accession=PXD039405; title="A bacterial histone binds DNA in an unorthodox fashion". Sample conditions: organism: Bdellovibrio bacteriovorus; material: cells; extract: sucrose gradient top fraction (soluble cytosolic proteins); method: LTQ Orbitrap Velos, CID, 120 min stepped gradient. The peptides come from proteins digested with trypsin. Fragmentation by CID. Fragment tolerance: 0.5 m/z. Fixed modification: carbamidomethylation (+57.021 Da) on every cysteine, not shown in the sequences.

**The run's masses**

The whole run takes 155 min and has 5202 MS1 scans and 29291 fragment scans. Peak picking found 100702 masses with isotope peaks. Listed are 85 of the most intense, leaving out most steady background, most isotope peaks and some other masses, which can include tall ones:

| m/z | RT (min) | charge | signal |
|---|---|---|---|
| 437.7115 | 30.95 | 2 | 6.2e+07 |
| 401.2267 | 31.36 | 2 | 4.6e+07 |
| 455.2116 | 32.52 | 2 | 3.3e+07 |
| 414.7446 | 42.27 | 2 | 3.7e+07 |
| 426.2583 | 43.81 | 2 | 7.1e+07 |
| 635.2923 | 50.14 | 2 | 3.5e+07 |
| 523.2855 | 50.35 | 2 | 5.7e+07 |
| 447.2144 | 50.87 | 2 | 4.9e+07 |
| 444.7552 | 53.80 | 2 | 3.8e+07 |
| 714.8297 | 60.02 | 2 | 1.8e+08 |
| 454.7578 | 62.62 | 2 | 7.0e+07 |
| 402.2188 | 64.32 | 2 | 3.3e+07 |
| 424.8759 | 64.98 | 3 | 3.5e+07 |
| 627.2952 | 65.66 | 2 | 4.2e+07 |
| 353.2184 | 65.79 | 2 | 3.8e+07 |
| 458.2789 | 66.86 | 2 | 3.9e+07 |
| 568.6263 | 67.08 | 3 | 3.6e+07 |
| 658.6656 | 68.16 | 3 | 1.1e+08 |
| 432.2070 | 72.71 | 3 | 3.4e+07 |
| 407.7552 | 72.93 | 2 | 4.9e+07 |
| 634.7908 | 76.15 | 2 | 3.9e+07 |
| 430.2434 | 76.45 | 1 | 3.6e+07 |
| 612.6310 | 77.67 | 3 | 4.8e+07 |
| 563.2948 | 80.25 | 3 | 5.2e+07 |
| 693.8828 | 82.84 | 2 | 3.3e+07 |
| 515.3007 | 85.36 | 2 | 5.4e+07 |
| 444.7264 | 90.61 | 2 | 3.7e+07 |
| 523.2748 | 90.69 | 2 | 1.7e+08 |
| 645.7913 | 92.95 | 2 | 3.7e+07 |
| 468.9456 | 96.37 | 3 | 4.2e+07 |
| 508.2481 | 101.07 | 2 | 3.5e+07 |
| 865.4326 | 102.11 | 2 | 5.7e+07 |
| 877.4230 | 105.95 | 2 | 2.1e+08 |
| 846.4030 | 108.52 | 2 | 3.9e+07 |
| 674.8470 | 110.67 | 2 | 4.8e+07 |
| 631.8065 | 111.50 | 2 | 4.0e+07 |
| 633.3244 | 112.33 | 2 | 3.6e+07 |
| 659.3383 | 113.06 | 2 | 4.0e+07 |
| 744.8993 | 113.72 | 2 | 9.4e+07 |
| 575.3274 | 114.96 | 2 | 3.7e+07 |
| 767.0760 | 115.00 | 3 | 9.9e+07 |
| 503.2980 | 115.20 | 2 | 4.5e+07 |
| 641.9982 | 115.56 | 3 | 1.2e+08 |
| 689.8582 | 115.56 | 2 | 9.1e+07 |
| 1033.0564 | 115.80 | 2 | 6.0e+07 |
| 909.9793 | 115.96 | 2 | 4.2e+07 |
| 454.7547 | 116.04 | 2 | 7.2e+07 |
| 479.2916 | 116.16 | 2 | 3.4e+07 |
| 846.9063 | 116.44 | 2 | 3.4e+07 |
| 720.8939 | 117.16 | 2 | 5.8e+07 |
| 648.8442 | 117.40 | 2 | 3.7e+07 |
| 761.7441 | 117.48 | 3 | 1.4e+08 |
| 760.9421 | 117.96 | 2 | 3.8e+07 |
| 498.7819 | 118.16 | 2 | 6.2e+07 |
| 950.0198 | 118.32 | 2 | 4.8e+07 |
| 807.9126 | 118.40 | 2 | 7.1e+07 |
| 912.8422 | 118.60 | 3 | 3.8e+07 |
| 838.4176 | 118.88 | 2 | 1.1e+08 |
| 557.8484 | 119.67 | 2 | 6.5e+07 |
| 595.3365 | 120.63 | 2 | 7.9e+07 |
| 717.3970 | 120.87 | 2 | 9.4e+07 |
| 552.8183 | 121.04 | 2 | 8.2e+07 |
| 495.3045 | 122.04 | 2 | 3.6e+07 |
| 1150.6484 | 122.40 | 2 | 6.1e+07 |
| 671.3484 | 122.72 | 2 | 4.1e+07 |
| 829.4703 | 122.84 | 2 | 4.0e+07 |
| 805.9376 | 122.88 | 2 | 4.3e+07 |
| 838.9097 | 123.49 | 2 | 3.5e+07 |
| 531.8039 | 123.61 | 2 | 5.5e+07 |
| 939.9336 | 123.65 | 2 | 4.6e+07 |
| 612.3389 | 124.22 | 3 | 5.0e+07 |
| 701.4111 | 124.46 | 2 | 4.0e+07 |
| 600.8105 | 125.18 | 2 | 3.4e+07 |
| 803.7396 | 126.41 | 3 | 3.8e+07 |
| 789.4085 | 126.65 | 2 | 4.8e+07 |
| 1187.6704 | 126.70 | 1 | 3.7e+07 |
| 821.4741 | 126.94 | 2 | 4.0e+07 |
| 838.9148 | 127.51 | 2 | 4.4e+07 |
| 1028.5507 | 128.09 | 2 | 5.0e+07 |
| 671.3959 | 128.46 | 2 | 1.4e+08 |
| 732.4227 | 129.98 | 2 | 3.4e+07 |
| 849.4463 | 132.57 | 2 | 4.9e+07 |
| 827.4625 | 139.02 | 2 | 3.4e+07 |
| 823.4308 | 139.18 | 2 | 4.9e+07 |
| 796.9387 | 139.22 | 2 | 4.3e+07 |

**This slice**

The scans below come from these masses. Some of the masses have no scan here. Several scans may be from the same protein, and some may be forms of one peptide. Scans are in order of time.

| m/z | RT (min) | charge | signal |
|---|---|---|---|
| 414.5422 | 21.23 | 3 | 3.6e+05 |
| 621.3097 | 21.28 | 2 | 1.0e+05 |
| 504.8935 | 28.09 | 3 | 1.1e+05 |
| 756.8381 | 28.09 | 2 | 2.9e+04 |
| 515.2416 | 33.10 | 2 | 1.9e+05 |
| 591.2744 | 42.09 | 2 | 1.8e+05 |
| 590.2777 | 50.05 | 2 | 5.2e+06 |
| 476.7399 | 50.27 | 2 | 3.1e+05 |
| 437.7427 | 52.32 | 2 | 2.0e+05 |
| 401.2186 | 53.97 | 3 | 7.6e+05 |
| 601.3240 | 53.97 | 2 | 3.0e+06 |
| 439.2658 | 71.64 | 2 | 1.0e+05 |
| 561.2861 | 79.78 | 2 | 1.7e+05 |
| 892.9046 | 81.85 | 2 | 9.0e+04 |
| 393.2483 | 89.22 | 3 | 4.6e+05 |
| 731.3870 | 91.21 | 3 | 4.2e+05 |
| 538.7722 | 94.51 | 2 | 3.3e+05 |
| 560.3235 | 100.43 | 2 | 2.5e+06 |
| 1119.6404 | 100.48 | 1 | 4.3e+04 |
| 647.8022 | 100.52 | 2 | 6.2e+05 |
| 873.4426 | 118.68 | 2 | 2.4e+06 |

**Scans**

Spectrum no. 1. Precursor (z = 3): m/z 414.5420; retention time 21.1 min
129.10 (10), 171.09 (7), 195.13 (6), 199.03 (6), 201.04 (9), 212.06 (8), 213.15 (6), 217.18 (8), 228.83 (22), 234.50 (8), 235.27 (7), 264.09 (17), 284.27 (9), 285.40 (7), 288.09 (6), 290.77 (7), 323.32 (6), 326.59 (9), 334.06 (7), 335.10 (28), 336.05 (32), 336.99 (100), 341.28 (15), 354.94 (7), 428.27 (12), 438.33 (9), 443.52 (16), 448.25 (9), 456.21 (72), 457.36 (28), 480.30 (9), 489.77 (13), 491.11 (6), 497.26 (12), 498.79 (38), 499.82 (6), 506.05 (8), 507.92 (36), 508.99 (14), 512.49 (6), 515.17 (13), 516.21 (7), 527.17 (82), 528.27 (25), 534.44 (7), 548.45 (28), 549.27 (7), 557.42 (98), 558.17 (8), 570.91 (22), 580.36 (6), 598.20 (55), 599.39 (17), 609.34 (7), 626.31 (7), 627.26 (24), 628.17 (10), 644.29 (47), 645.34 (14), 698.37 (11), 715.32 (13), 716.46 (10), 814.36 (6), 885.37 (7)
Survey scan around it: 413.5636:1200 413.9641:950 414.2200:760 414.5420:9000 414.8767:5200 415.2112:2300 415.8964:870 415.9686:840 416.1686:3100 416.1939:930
Peaks accounted for: 284.27 (y2) | 341.28 (y3) | 171.09 (y3++) | 456.21 (y4) | 228.83 (y4++) | 527.17 (y5) | 264.09 (y5++) | 598.20 (y6) | 814.36 (y8) | 885.37 (y9) | 443.52 (y9++) | 507.92 (y10++) | 557.42 (y11++) | 428.27 (b4) | 515.17 (b5) | 644.29 (b6) | 715.32 (b7) | 129.10 (y1-H2O) | 498.79 (y10-H2O++) | 497.26 (b5-H2O) | 626.31 (b6-H2O) | 548.45 (b11++ or y11-H2O++) | 457.36 (y4 13C) | 528.27 (y5 13C) | 599.39 (y6 13C) | 645.34 (b6 13C)
Best hit: KVEASEAADGHK 99%
From: Uncharacterized protein (Bd0274, Q6MR27)

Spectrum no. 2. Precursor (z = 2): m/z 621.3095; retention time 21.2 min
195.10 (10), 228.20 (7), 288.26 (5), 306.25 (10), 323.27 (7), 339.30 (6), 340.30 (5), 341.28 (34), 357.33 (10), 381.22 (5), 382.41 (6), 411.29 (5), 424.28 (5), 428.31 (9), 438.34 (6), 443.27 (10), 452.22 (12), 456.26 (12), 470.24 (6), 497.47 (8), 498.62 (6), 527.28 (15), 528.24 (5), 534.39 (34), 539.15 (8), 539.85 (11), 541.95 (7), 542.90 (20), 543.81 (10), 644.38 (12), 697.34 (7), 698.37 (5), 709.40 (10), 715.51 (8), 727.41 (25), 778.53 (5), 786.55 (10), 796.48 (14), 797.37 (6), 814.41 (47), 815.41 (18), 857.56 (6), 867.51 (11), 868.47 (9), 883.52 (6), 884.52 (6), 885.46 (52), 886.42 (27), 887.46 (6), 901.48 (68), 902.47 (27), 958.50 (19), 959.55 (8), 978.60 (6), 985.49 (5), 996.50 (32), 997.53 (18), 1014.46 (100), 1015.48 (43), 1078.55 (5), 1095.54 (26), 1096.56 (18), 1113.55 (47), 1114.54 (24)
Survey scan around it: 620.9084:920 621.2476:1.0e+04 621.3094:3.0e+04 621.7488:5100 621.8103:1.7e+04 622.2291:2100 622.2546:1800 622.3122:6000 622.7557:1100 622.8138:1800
The same neutral mass as scan 1, in a different charge state and at about the same time. Shared peaks include that scan's b6, b7, y3, y4, y5, y8, y9 and y9++.
Peaks accounted for: 341.28 (y3) | 456.26 (y4) | 527.28 (y5) | 727.41 (y7) | 814.41 (y8) | 885.46 (y9) | 443.27 (y9++) | 1014.46 (y10) | 1113.55 (y11) | 228.20 (b2) | 357.33 (b3) | 428.31 (b4) | 644.38 (b6) | 715.51 (b7) | 786.55 (b8) | 901.48 (b9) | 958.50 (b10) | 1095.54 (b11) | 323.27 (y3-H2O) | 438.34 (y4-H2O) | 709.40 (y7-H2O) | 796.48 (y8-H2O) | 867.51 (y9-H2O) | 339.30 (b3-H2O) | 411.29 (b4-NH3) | 697.34 (b7-H2O) | 883.52 (b9-H2O) | 884.52 (b9-NH3) | 1078.55 (b11-NH3) | 528.24 (y5 13C) | 815.41 (y8 13C) | 886.42 (y9 13C) | 902.47 (b9 13C) | 959.55 (b10 13C) | 1015.48 (y10 13C) | 1114.54 (y11 13C)
Best hit: KVEASEAADGHK 99%
From: Uncharacterized protein (Bd0274, Q6MR27)

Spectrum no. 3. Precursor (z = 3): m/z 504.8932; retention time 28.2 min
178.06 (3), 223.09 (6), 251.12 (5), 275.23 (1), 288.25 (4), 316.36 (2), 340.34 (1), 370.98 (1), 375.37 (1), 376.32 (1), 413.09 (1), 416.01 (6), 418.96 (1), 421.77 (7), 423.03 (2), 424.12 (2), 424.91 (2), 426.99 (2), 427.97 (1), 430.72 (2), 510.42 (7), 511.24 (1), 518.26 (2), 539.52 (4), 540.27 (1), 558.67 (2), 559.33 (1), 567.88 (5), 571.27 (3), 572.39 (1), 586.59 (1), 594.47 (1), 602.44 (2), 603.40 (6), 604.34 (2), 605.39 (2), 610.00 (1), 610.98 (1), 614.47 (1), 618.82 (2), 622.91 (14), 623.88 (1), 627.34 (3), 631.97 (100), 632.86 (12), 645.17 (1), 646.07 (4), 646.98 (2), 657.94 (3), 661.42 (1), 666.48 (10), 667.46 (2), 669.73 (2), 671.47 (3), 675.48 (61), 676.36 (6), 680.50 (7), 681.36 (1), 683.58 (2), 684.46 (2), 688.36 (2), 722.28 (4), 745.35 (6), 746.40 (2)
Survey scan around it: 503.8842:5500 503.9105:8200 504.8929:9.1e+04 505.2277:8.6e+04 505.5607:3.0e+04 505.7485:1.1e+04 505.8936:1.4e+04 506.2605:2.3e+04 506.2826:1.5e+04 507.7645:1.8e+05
Peaks accounted for: 745.35 (y7) | 510.42 (y9++) | 567.88 (y10++) | 631.97 (y12++) | 675.48 (y13++) | 251.12 (b2) | 627.34 (b12++) | 622.91 (y12-H2O++) | 666.48 (y13-H2O++) | 223.09 (a2) | 746.40 (y7 13C)
Best hit: YSGADHHGGPCNIK 99%
From: Putative hemagglutinin/hemolysin-related protein (Bd0688, Q6MQ00)

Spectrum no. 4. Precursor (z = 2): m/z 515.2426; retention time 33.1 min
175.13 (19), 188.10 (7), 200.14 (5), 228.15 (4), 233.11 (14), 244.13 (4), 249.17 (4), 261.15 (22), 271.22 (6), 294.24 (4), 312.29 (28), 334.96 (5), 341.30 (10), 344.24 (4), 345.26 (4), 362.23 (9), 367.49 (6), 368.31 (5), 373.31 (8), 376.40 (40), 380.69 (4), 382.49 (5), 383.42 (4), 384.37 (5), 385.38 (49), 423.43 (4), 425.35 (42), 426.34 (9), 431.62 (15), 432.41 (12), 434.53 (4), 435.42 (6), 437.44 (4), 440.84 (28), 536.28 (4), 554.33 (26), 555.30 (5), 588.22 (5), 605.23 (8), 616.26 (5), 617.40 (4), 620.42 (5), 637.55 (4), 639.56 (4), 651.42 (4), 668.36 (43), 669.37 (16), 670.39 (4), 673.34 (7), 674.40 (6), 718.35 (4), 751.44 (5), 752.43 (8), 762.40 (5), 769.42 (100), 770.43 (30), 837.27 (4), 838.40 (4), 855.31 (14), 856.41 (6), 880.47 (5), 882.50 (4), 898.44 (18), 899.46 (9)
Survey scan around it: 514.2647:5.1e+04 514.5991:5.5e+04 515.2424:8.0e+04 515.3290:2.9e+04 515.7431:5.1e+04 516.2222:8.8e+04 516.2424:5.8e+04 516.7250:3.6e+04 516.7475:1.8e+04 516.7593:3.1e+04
Peaks accounted for: 175.13 (y1) | 312.29 (y2) | 425.35 (y3) | 554.33 (y4) | 668.36 (y5) | 769.42 (y6) | 385.38 (y6++) | 898.44 (y7) | 261.15 (b2) | 362.23 (b3) | 605.23 (b5) | 718.35 (b6) | 855.31 (b7) | 294.24 (y2-H2O) | 536.28 (y4-H2O) | 651.42 (y5-NH3) | 751.44 (y6-H2O) | 752.43 (y6-NH3) | 376.40 (y6-H2O++) | 880.47 (y7-H2O) | 440.84 (y7-H2O++) | 344.24 (b3-H2O) | 588.22 (b5-NH3) | 233.11 (a2) | 426.34 (y3 13C) | 555.30 (y4 13C) | 669.37 (y5 13C) | 770.43 (y6 13C) | 856.41 (b7 13C) | 899.46 (y7 13C)
Best hit: METNELHR 99%
From: Putative lactoylglutathione lyase (Bd0456, Q6MQL0)

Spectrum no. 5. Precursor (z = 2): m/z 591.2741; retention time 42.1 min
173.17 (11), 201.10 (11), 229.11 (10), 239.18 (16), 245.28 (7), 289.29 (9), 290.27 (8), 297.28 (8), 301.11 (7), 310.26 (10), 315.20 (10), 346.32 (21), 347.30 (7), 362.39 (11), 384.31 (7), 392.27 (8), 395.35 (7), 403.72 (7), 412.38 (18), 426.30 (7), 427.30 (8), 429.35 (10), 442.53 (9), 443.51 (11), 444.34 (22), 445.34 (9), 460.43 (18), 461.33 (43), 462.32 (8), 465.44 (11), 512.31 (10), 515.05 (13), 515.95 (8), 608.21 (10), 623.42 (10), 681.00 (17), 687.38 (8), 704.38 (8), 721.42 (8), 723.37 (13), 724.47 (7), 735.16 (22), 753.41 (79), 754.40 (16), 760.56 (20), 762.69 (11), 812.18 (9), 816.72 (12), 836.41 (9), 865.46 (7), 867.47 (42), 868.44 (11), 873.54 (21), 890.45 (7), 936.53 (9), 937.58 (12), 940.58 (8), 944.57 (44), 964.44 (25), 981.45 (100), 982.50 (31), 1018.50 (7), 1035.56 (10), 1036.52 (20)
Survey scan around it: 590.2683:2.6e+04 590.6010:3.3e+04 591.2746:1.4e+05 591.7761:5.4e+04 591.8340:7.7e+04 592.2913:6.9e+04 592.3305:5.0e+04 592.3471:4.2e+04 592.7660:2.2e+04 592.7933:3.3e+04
Peaks accounted for: 346.32 (y3) | 461.33 (y4) | 753.41 (y6) | 867.47 (y7) | 981.45 (y8) | 201.10 (b2) | 315.20 (b3) | 429.35 (b4) | 721.42 (b6) | 836.41 (b7) | 1035.56 (b9) | 964.44 (y8-NH3) | 297.28 (b3-H2O) | 704.38 (b6-NH3) | 890.45 (b8-NH3) | 1018.50 (b9-NH3) | 173.17 (a2) | 462.32 (y4 13C) | 754.40 (y6 13C) | 868.44 (y7 13C) | 982.50 (y8 13C)
Best hit: SLNNYEDAQK 99%
From: Putative hemagglutinin/hemolysin-related protein (Bd0688, Q6MQ00)

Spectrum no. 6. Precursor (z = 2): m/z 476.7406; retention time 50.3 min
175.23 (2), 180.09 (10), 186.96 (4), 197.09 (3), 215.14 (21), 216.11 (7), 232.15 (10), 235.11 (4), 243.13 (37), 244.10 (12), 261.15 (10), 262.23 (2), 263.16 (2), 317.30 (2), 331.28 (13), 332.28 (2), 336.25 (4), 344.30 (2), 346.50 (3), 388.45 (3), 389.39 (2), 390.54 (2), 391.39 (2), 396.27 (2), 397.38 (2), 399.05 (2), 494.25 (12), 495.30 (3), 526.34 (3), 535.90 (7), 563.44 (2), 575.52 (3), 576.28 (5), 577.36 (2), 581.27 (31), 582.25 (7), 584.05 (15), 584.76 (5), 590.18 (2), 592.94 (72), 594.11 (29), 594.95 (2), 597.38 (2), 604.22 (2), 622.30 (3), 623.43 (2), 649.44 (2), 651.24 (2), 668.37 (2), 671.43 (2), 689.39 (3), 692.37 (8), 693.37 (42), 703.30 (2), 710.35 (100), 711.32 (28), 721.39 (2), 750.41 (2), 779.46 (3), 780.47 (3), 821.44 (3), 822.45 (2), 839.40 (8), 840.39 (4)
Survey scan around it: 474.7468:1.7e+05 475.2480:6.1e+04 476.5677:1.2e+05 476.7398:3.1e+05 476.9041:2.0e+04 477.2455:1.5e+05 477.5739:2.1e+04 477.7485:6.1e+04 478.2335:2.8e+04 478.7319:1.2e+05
Peaks accounted for: 175.23 (y1) | 232.15 (y2) | 331.28 (y3) | 494.25 (y4) | 581.27 (y5) | 710.35 (y6) | 839.40 (y7) | 243.13 (b2) | 622.30 (b5) | 692.37 (y6-H2O) | 821.44 (y7-H2O) | 604.22 (b5-H2O) | 703.30 (b6-H2O) | 215.14 (a2 or y2-NH3) | 693.37 (y6-NH3 or a6) | 495.30 (y4 13C) | 582.25 (y5 13C) | 711.32 (y6 13C) | 840.39 (y7 13C)
Best hit: LEESYVGR 99%
From: Ferrous iron transport protein B (feoB, Q6MLY6)

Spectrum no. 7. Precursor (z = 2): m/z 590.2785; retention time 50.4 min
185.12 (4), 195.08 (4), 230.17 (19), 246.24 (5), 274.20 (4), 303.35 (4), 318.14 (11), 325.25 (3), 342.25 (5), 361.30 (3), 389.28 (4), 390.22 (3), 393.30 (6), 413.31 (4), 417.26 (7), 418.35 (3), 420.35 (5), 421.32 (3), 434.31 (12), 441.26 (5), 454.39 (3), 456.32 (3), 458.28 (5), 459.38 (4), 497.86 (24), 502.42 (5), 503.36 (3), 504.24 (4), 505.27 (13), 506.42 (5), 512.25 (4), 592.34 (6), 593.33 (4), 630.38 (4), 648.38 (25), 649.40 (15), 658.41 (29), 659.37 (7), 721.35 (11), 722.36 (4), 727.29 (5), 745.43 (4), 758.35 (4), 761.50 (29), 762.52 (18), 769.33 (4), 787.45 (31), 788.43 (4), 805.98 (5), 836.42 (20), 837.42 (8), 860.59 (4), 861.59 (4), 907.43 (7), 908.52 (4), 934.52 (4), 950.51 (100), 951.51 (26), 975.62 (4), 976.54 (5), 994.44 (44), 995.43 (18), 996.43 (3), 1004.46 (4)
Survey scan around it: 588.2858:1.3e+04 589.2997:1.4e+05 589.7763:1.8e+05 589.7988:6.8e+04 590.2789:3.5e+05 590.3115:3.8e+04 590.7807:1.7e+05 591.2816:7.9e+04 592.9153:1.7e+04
Peaks accounted for: 246.24 (y2) | 361.30 (y3) | 658.41 (y6) | 787.45 (y7) | 950.51 (y8) | 230.17 (b2) | 393.30 (b3) | 593.33 (b5) | 934.52 (b8) | 769.33 (y7-H2O) | 504.24 (b4-H2O) | 505.27 (b4-NH3) | 506.42 (b4-NH3 13C) | 659.37 (y6 13C) | 788.43 (y7 13C) | 951.51 (y8 13C)
Best hit: TQYEAPEDVK 90% or AISADESAMQR as its M+1 isotope 5%
Another sequence also explains some of the peaks.
From: Uncharacterized protein (Bd0274, Q6MR27)

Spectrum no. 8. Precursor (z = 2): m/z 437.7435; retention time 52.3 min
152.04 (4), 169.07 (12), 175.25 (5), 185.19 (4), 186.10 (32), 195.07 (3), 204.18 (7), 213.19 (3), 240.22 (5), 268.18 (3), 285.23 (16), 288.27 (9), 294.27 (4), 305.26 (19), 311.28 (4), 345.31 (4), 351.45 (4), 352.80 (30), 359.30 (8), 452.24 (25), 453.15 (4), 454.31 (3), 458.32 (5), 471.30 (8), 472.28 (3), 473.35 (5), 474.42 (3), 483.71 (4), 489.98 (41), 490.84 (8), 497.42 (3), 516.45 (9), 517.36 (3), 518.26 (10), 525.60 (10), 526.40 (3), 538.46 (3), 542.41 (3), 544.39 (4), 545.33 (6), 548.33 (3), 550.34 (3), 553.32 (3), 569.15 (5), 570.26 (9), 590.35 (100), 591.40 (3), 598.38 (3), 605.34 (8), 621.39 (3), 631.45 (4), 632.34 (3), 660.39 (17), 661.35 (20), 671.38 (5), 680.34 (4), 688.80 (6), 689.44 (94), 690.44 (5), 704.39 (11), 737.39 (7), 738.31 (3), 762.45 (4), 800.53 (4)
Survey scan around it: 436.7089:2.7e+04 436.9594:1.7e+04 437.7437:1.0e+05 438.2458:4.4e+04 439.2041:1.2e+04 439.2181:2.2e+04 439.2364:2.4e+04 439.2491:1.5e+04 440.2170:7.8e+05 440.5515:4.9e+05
Peaks accounted for: 204.18 (y2) | 305.26 (y3) | 590.35 (y5) | 689.44 (y6) | 186.10 (b2) | 285.23 (b3) | 471.30 (b4) | 570.26 (b5) | 288.27 (y3-NH3) | 800.53 (y7-NH3) | 169.07 (b2-NH3) | 268.18 (b3-NH3) | 553.32 (b5-NH3) | 472.28 (b4 13C) | 591.40 (y5 13C) | 690.44 (y6 13C)
Best hit: GQVWVTGK 99%
From: FecR protein domain-containing protein (Bd1740, Q6MM97)

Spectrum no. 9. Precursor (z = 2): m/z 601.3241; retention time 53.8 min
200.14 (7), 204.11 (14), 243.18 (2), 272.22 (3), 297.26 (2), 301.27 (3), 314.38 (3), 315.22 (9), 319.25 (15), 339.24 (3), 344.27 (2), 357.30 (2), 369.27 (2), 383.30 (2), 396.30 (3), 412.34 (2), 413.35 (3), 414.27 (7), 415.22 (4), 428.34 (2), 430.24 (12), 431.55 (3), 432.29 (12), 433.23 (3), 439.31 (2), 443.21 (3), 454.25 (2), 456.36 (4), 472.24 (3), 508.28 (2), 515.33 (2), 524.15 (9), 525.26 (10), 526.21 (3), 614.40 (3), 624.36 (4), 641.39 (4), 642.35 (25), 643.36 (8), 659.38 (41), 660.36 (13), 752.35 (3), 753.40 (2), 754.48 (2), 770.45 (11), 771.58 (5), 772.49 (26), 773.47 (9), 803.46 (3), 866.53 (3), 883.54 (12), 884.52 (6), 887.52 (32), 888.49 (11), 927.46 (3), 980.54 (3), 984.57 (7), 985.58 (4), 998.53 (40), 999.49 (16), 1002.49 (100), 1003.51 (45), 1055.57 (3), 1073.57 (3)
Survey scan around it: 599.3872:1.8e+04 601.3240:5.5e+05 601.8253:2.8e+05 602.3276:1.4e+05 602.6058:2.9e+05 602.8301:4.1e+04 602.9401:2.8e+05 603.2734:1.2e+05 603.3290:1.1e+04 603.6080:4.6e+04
Peaks accounted for: 204.11 (y2) | 319.25 (y3) | 432.29 (y4) | 659.38 (y6) | 772.49 (y7) | 887.52 (y8) | 1002.49 (y9) | 200.14 (b2) | 315.22 (b3) | 430.24 (b4) | 642.35 (b6) | 770.45 (b7) | 883.54 (b8) | 998.53 (b9) | 1055.57 (b10) | 301.27 (y3-H2O) | 414.27 (y4-H2O) | 641.39 (y6-H2O) | 984.57 (y9-H2O) | 297.26 (b3-H2O) | 412.34 (b4-H2O) | 525.26 (b5-H2O) | 624.36 (b6-H2O) | 752.35 (b7-H2O) | 866.53 (b8-NH3) | 980.54 (b9-H2O) | 515.33 (a5) | 614.40 (a6) | 433.23 (y4 13C) | 643.36 (b6 13C) | 660.36 (y6 13C) | 771.58 (b7 13C) | 773.47 (y7 13C) | 884.52 (b8 13C) | 888.49 (y8 13C) | 999.49 (b9 13C) | 1003.51 (y9 13C)
Best hit: AKDDLVQIDGK 99%
From: Translation initiation factor IF-1 (infA, Q6MPA6)

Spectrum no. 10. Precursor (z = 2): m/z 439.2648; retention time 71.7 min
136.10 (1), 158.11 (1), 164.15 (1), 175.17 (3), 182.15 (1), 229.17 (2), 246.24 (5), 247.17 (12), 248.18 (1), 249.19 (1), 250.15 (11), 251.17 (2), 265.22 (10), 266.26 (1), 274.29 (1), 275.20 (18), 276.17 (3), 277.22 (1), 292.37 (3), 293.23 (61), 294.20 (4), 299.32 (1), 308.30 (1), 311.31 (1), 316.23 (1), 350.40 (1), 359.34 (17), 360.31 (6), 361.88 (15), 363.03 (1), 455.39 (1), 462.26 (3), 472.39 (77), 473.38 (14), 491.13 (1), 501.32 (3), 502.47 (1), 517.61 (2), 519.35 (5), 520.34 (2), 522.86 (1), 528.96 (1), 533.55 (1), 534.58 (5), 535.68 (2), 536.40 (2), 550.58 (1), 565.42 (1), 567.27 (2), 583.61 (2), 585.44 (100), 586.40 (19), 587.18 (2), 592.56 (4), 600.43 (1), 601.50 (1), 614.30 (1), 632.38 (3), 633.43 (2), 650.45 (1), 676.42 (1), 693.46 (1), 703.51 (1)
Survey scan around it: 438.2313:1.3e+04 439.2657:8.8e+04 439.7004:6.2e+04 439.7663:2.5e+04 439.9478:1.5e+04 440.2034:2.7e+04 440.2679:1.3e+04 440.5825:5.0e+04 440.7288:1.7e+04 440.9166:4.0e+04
Peaks accounted for: 175.17 (y1) | 359.34 (y3) | 472.39 (y4) | 585.44 (y5) | 361.88 (y6++) | 293.23 (b2) | 519.35 (b4) | 275.20 (b2-H2O) | 501.32 (b4-H2O) | 265.22 (a2) | 360.31 (y3 13C) | 473.38 (y4 13C) | 502.47 (b4-H2O 13C) | 520.34 (b4 13C) | 586.40 (y5 13C)
Best hit: (ac)-LHIISPR 80%
From: Uncharacterized protein (ECs_0817, A0A0H3JC46, Escherichia coli), if the peptide is right

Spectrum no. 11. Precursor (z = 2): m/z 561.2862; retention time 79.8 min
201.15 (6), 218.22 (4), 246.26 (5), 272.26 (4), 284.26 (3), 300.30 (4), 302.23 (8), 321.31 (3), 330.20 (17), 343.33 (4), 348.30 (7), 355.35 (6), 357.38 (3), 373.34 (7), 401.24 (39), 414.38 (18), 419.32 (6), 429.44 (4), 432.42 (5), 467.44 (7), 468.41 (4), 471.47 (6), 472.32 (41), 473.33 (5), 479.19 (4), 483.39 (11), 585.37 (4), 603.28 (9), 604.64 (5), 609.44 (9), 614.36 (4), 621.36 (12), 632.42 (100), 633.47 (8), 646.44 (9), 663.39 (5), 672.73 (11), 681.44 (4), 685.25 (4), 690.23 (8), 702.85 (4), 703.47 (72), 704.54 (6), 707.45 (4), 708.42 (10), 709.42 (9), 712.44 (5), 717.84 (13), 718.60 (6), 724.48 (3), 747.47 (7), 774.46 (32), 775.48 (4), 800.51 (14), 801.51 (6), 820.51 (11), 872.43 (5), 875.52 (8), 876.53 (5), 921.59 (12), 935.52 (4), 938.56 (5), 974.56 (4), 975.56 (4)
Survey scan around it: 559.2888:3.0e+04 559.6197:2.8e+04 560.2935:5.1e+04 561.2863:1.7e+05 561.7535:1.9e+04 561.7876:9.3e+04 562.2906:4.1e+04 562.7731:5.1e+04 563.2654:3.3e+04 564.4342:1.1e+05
Peaks accounted for: 218.22 (y2) | 414.38 (y4) | 632.42 (y6) | 703.47 (y7) | 774.46 (y8) | 921.59 (y9) | 201.15 (b2) | 348.30 (b3) | 419.32 (b4) | 621.36 (b6) | 708.42 (b7) | 300.30 (y3-NH3) | 483.39 (y5-H2O) | 614.36 (y6-H2O) | 974.56 (y10-H2O) | 330.20 (b3-H2O) | 401.24 (b4-H2O) | 472.32 (b5-H2O) | 603.28 (b6-H2O) | 473.33 (b5-H2O 13C) | 633.47 (y6 13C) | 704.54 (y7 13C) | 775.48 (y8 13C)
Best hit: EAFAAMSPVAK 99%
From: TPR-domain containing protein (Bd0847, Q6MPK5)

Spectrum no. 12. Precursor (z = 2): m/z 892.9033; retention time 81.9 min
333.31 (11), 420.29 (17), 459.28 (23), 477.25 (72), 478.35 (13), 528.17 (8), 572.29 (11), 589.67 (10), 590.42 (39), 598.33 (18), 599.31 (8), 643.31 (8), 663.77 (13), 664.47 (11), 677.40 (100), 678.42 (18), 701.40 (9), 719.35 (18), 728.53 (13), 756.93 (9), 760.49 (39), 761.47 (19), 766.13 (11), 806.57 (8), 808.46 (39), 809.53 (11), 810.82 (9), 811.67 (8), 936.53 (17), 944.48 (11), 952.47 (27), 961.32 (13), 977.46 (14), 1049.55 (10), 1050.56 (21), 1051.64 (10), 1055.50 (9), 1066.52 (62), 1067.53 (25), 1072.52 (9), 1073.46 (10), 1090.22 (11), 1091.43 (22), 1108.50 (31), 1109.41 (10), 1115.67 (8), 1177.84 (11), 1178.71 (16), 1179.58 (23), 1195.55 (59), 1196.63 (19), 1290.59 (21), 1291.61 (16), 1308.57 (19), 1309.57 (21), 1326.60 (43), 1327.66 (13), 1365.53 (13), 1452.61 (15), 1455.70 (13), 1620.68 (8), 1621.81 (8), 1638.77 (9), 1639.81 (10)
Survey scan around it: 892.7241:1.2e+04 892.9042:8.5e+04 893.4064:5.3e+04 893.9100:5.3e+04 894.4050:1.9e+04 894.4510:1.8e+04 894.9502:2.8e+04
Peaks accounted for: 333.31 (y3) | 420.29 (y4) | 477.25 (y5) | 590.42 (y6) | 677.40 (y7) | 952.47 (y9) | 1066.52 (y10) | 1195.55 (y11) | 598.33 (y11++) | 1326.60 (y12) | 663.77 (y12++) | 1455.70 (y13) | 728.53 (y13++) | 459.28 (b4) | 719.35 (b6) | 961.32 (b8) | 1108.50 (b9) | 1308.57 (b11) | 1365.53 (b12) | 1452.61 (b13) | 1638.77 (b15) | 1049.55 (y10-NH3) | 1309.57 (y12-NH3) | 572.29 (b5-H2O) | 701.40 (b6-H2O) | 944.48 (b8-NH3) | 1091.43 (b9-NH3) | 1290.59 (b11-H2O) | 1620.68 (b15-H2O) | 478.35 (y5 13C) | 678.42 (y7 13C) | 1067.53 (y10 13C) | 1109.41 (b9 13C) | 1196.63 (y11 13C) | 1291.61 (b11-H2O 13C) | 1327.66 (y12 13C) | 1639.81 (b15 13C)
Best hit: SIEEMENQM(ox)SLGSSVK 90% or SIEEM(ox)ENQMSLGSSVK 10%
The doubt is over which residue is modified.
From: Uncharacterized protein (Bd0274, Q6MR27)

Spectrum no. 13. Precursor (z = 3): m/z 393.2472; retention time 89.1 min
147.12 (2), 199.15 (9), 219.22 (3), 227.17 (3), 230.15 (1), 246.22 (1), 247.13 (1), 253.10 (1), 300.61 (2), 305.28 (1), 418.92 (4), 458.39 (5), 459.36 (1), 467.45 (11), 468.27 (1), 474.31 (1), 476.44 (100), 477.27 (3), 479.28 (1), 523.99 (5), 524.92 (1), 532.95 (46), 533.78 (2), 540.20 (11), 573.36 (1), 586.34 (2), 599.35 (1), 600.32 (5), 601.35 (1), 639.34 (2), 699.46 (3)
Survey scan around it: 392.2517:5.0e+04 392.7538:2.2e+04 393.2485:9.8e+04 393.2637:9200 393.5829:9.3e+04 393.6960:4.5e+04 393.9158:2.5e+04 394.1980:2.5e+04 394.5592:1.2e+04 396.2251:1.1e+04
Peaks accounted for: 458.39 (y4) | 586.34 (y5) | 699.46 (y6) | 418.92 (y7++) | 476.44 (y8++) | 532.95 (y9++) | 227.17 (b2) | 523.99 (y9-H2O++) | 199.15 (a2) | 459.36 (y4 13C)
Best hit: LIDHIQLVVK 50% or LIDHLQLVVK 50%
Leucine and isoleucine cannot be told apart here.
From: Putative lactoylglutathione lyase (Bd0456, Q6MQL0)

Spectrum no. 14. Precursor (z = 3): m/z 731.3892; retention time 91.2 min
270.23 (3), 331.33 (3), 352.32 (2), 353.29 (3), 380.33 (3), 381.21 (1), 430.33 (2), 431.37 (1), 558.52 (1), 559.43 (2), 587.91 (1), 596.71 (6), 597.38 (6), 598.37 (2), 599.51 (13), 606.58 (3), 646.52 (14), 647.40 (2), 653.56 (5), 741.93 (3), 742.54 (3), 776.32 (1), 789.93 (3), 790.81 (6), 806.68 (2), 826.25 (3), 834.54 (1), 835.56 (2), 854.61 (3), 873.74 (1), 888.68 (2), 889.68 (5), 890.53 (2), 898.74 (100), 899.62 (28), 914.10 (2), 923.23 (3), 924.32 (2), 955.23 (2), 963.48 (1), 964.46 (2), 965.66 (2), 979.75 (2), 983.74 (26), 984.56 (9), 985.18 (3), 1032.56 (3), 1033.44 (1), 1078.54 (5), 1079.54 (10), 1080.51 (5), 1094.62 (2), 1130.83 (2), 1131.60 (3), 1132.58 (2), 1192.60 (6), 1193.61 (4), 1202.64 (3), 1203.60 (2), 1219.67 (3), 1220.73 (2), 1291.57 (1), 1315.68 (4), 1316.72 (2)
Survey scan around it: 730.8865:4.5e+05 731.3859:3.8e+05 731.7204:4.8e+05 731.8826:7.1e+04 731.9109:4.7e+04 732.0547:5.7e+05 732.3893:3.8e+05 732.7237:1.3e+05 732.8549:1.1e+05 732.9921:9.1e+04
Peaks accounted for: nothing assigned
Best hit: no confident match

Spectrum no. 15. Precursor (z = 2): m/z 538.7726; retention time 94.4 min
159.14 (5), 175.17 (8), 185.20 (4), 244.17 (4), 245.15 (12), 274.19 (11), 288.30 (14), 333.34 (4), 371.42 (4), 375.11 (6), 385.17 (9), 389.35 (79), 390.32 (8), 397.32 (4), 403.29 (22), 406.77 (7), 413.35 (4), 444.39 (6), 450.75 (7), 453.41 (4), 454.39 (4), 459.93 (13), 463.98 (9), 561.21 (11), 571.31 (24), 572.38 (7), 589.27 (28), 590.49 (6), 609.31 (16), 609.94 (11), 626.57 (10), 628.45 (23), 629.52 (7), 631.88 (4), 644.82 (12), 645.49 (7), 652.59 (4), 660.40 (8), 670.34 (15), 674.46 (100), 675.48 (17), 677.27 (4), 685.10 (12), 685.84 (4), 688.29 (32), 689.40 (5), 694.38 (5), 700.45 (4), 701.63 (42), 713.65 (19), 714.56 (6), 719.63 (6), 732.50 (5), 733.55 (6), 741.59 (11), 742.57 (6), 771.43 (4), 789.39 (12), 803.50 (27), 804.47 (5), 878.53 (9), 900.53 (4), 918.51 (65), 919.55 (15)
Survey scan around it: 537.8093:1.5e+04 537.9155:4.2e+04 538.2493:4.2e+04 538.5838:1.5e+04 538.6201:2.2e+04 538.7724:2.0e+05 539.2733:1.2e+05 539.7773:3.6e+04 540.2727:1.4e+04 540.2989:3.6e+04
Peaks accounted for: 175.17 (y1) | 288.30 (y2) | 389.35 (y3) | 674.46 (y5) | 803.50 (y6) | 918.51 (y7) | 459.93 (y7++) | 274.19 (b3) | 403.29 (b4) | 589.27 (b5) | 688.29 (b6) | 789.39 (b7) | 900.53 (y7-H2O) | 385.17 (b4-H2O) | 571.31 (b5-H2O) | 670.34 (b6-H2O) | 771.43 (b7-H2O) | 660.40 (a6) | 390.32 (y3 13C) | 572.38 (b5-H2O 13C) | 675.48 (y5 13C) | 689.40 (b6 13C) | 804.47 (y6 13C) | 919.55 (y7 13C)
Best hit: SADEWVTLR 99%
From: Ferrous iron transport protein B (feoB, Q6MLY6)

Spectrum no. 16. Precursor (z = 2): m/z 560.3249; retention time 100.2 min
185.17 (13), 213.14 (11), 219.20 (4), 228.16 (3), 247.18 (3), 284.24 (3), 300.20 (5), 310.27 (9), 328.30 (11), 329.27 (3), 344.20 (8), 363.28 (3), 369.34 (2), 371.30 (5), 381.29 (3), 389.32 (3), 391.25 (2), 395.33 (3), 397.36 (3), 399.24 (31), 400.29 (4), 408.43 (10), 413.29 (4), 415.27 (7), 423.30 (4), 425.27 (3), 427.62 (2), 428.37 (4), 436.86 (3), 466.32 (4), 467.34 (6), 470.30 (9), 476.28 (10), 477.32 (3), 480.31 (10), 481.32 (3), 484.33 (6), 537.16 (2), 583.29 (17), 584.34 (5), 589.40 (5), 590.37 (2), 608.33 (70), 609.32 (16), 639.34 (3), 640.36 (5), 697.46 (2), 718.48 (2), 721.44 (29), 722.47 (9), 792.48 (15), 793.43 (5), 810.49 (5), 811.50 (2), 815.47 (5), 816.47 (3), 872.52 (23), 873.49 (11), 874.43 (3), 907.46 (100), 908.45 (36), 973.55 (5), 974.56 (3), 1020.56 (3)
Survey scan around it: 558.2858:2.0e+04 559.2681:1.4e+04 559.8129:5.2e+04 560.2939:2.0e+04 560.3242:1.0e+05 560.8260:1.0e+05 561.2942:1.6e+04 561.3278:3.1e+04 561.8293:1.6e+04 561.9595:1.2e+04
Peaks accounted for: 423.30 (y3) | 480.31 (y4) | 608.33 (y6) | 721.44 (y7) | 792.48 (y8) | 907.46 (y9) | 1020.56 (y10) | 213.14 (b2) | 328.30 (b3) | 399.24 (b4) | 583.29 (b6) | 640.36 (b7) | 697.46 (b8) | 810.49 (b9) | 973.55 (b10) | 381.29 (b4-H2O) | 185.17 (a2) | 300.20 (a3) | 371.30 (a4) | 484.33 (a5) | 310.27 (y2 or b3-H2O) | 400.29 (b4 13C) | 481.32 (y4 13C) | 584.34 (b6 13C) | 609.32 (y6 13C) | 722.47 (y7 13C) | 793.43 (y8 13C) | 811.50 (b9 13C) | 908.45 (y9 13C) | 974.56 (b10 13C)
Best hit: VIDALAGGLYK 99%
From: Translation initiation factor IF-1 (infA, Q6MPA6)

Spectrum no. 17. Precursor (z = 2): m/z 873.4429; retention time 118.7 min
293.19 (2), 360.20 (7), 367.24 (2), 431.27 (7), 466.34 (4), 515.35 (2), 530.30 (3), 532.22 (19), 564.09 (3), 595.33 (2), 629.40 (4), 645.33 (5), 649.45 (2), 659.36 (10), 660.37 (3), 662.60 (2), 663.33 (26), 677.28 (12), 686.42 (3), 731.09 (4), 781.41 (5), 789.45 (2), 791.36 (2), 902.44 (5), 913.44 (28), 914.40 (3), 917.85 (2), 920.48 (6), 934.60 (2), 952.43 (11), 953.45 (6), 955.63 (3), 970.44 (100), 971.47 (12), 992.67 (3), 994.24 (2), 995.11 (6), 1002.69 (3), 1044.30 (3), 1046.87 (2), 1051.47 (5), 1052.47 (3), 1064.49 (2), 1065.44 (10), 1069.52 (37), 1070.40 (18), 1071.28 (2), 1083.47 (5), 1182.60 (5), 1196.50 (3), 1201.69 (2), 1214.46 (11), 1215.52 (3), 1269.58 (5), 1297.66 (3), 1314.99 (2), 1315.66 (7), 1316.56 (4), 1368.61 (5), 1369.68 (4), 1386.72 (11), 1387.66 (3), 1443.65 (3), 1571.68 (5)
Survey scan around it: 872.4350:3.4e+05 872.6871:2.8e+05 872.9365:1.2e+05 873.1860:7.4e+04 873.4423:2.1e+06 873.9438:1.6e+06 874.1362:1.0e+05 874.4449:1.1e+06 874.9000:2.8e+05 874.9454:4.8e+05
Peaks accounted for: nothing assigned
Best hit: unknown

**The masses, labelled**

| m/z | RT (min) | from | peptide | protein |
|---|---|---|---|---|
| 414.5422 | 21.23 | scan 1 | KVEASEAADGHK | Uncharacterized protein (Q6MR27) |
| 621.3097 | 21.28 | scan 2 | KVEASEAADGHK | Uncharacterized protein (Q6MR27) |
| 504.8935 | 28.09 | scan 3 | YSGADHHGGPCNIK | Putative hemagglutinin/hemolysin-related protein (Q6MQ00) |
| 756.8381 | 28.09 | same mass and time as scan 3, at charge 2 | YSGADHHGGPCNIK | Putative hemagglutinin/hemolysin-related protein (Q6MQ00) |
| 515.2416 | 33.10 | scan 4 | METNELHR | Putative lactoylglutathione lyase (Q6MQL0) |
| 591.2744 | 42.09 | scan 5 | SLNNYEDAQK | Putative hemagglutinin/hemolysin-related protein (Q6MQ00) |
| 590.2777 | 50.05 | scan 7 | TQYEAPEDVK | Uncharacterized protein (Q6MR27) |
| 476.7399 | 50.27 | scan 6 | LEESYVGR | feoB |
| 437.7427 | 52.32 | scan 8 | GQVWVTGK | FecR protein domain-containing protein (Q6MM97) |
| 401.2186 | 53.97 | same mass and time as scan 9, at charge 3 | AKDDLVQIDGK | infA |
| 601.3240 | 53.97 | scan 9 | AKDDLVQIDGK | infA |
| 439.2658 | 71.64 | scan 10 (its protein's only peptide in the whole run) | (ac)-LHIISPR (uncertain) | Uncharacterized protein (A0A0H3JC46), if the peptide is right (rests on one peptide) |
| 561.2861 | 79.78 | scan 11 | EAFAAMSPVAK | TPR-domain containing protein (Q6MPK5) |
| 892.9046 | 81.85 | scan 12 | SIEEMENQM(ox)SLGSSVK (site uncertain) | Uncharacterized protein (Q6MR27) |
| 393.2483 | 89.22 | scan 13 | LIDHIQLVVK (I or L uncertain) | Putative lactoylglutathione lyase (Q6MQL0) |
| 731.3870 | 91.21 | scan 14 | unknown | - |
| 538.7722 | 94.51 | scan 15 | SADEWVTLR | feoB |
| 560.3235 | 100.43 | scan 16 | VIDALAGGLYK | infA |
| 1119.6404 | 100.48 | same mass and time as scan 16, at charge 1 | VIDALAGGLYK | infA |
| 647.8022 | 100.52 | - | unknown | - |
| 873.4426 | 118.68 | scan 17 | unknown | - |

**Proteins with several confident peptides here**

- Scans 1, 2, 7 and 12: 3 peptides of Uncharacterized protein (Bd0274, Q6MR27). These scans cover residues 137-152 and 160-181 of its 199 residues.
- Scans 3 and 5: 2 peptides of Putative hemagglutinin/hemolysin-related protein (Bd0688, Q6MQ00). These scans cover residues 404-417 and 845-854 of its 1067 residues.
- Scans 4 and 13: 2 peptides of Putative lactoylglutathione lyase (Bd0456, Q6MQL0). These scans cover residues 1-8 and 11-20 of its 142 residues.
- Scans 6 and 15: 2 peptides of Ferrous iron transport protein B (feoB, Q6MLY6). These scans cover residues 77-85 and 498-505 of its 638 residues.
- Scans 9 and 16: 2 peptides of Translation initiation factor IF-1 (infA, Q6MPA6). These scans cover residues 2-23 of its 72 residues.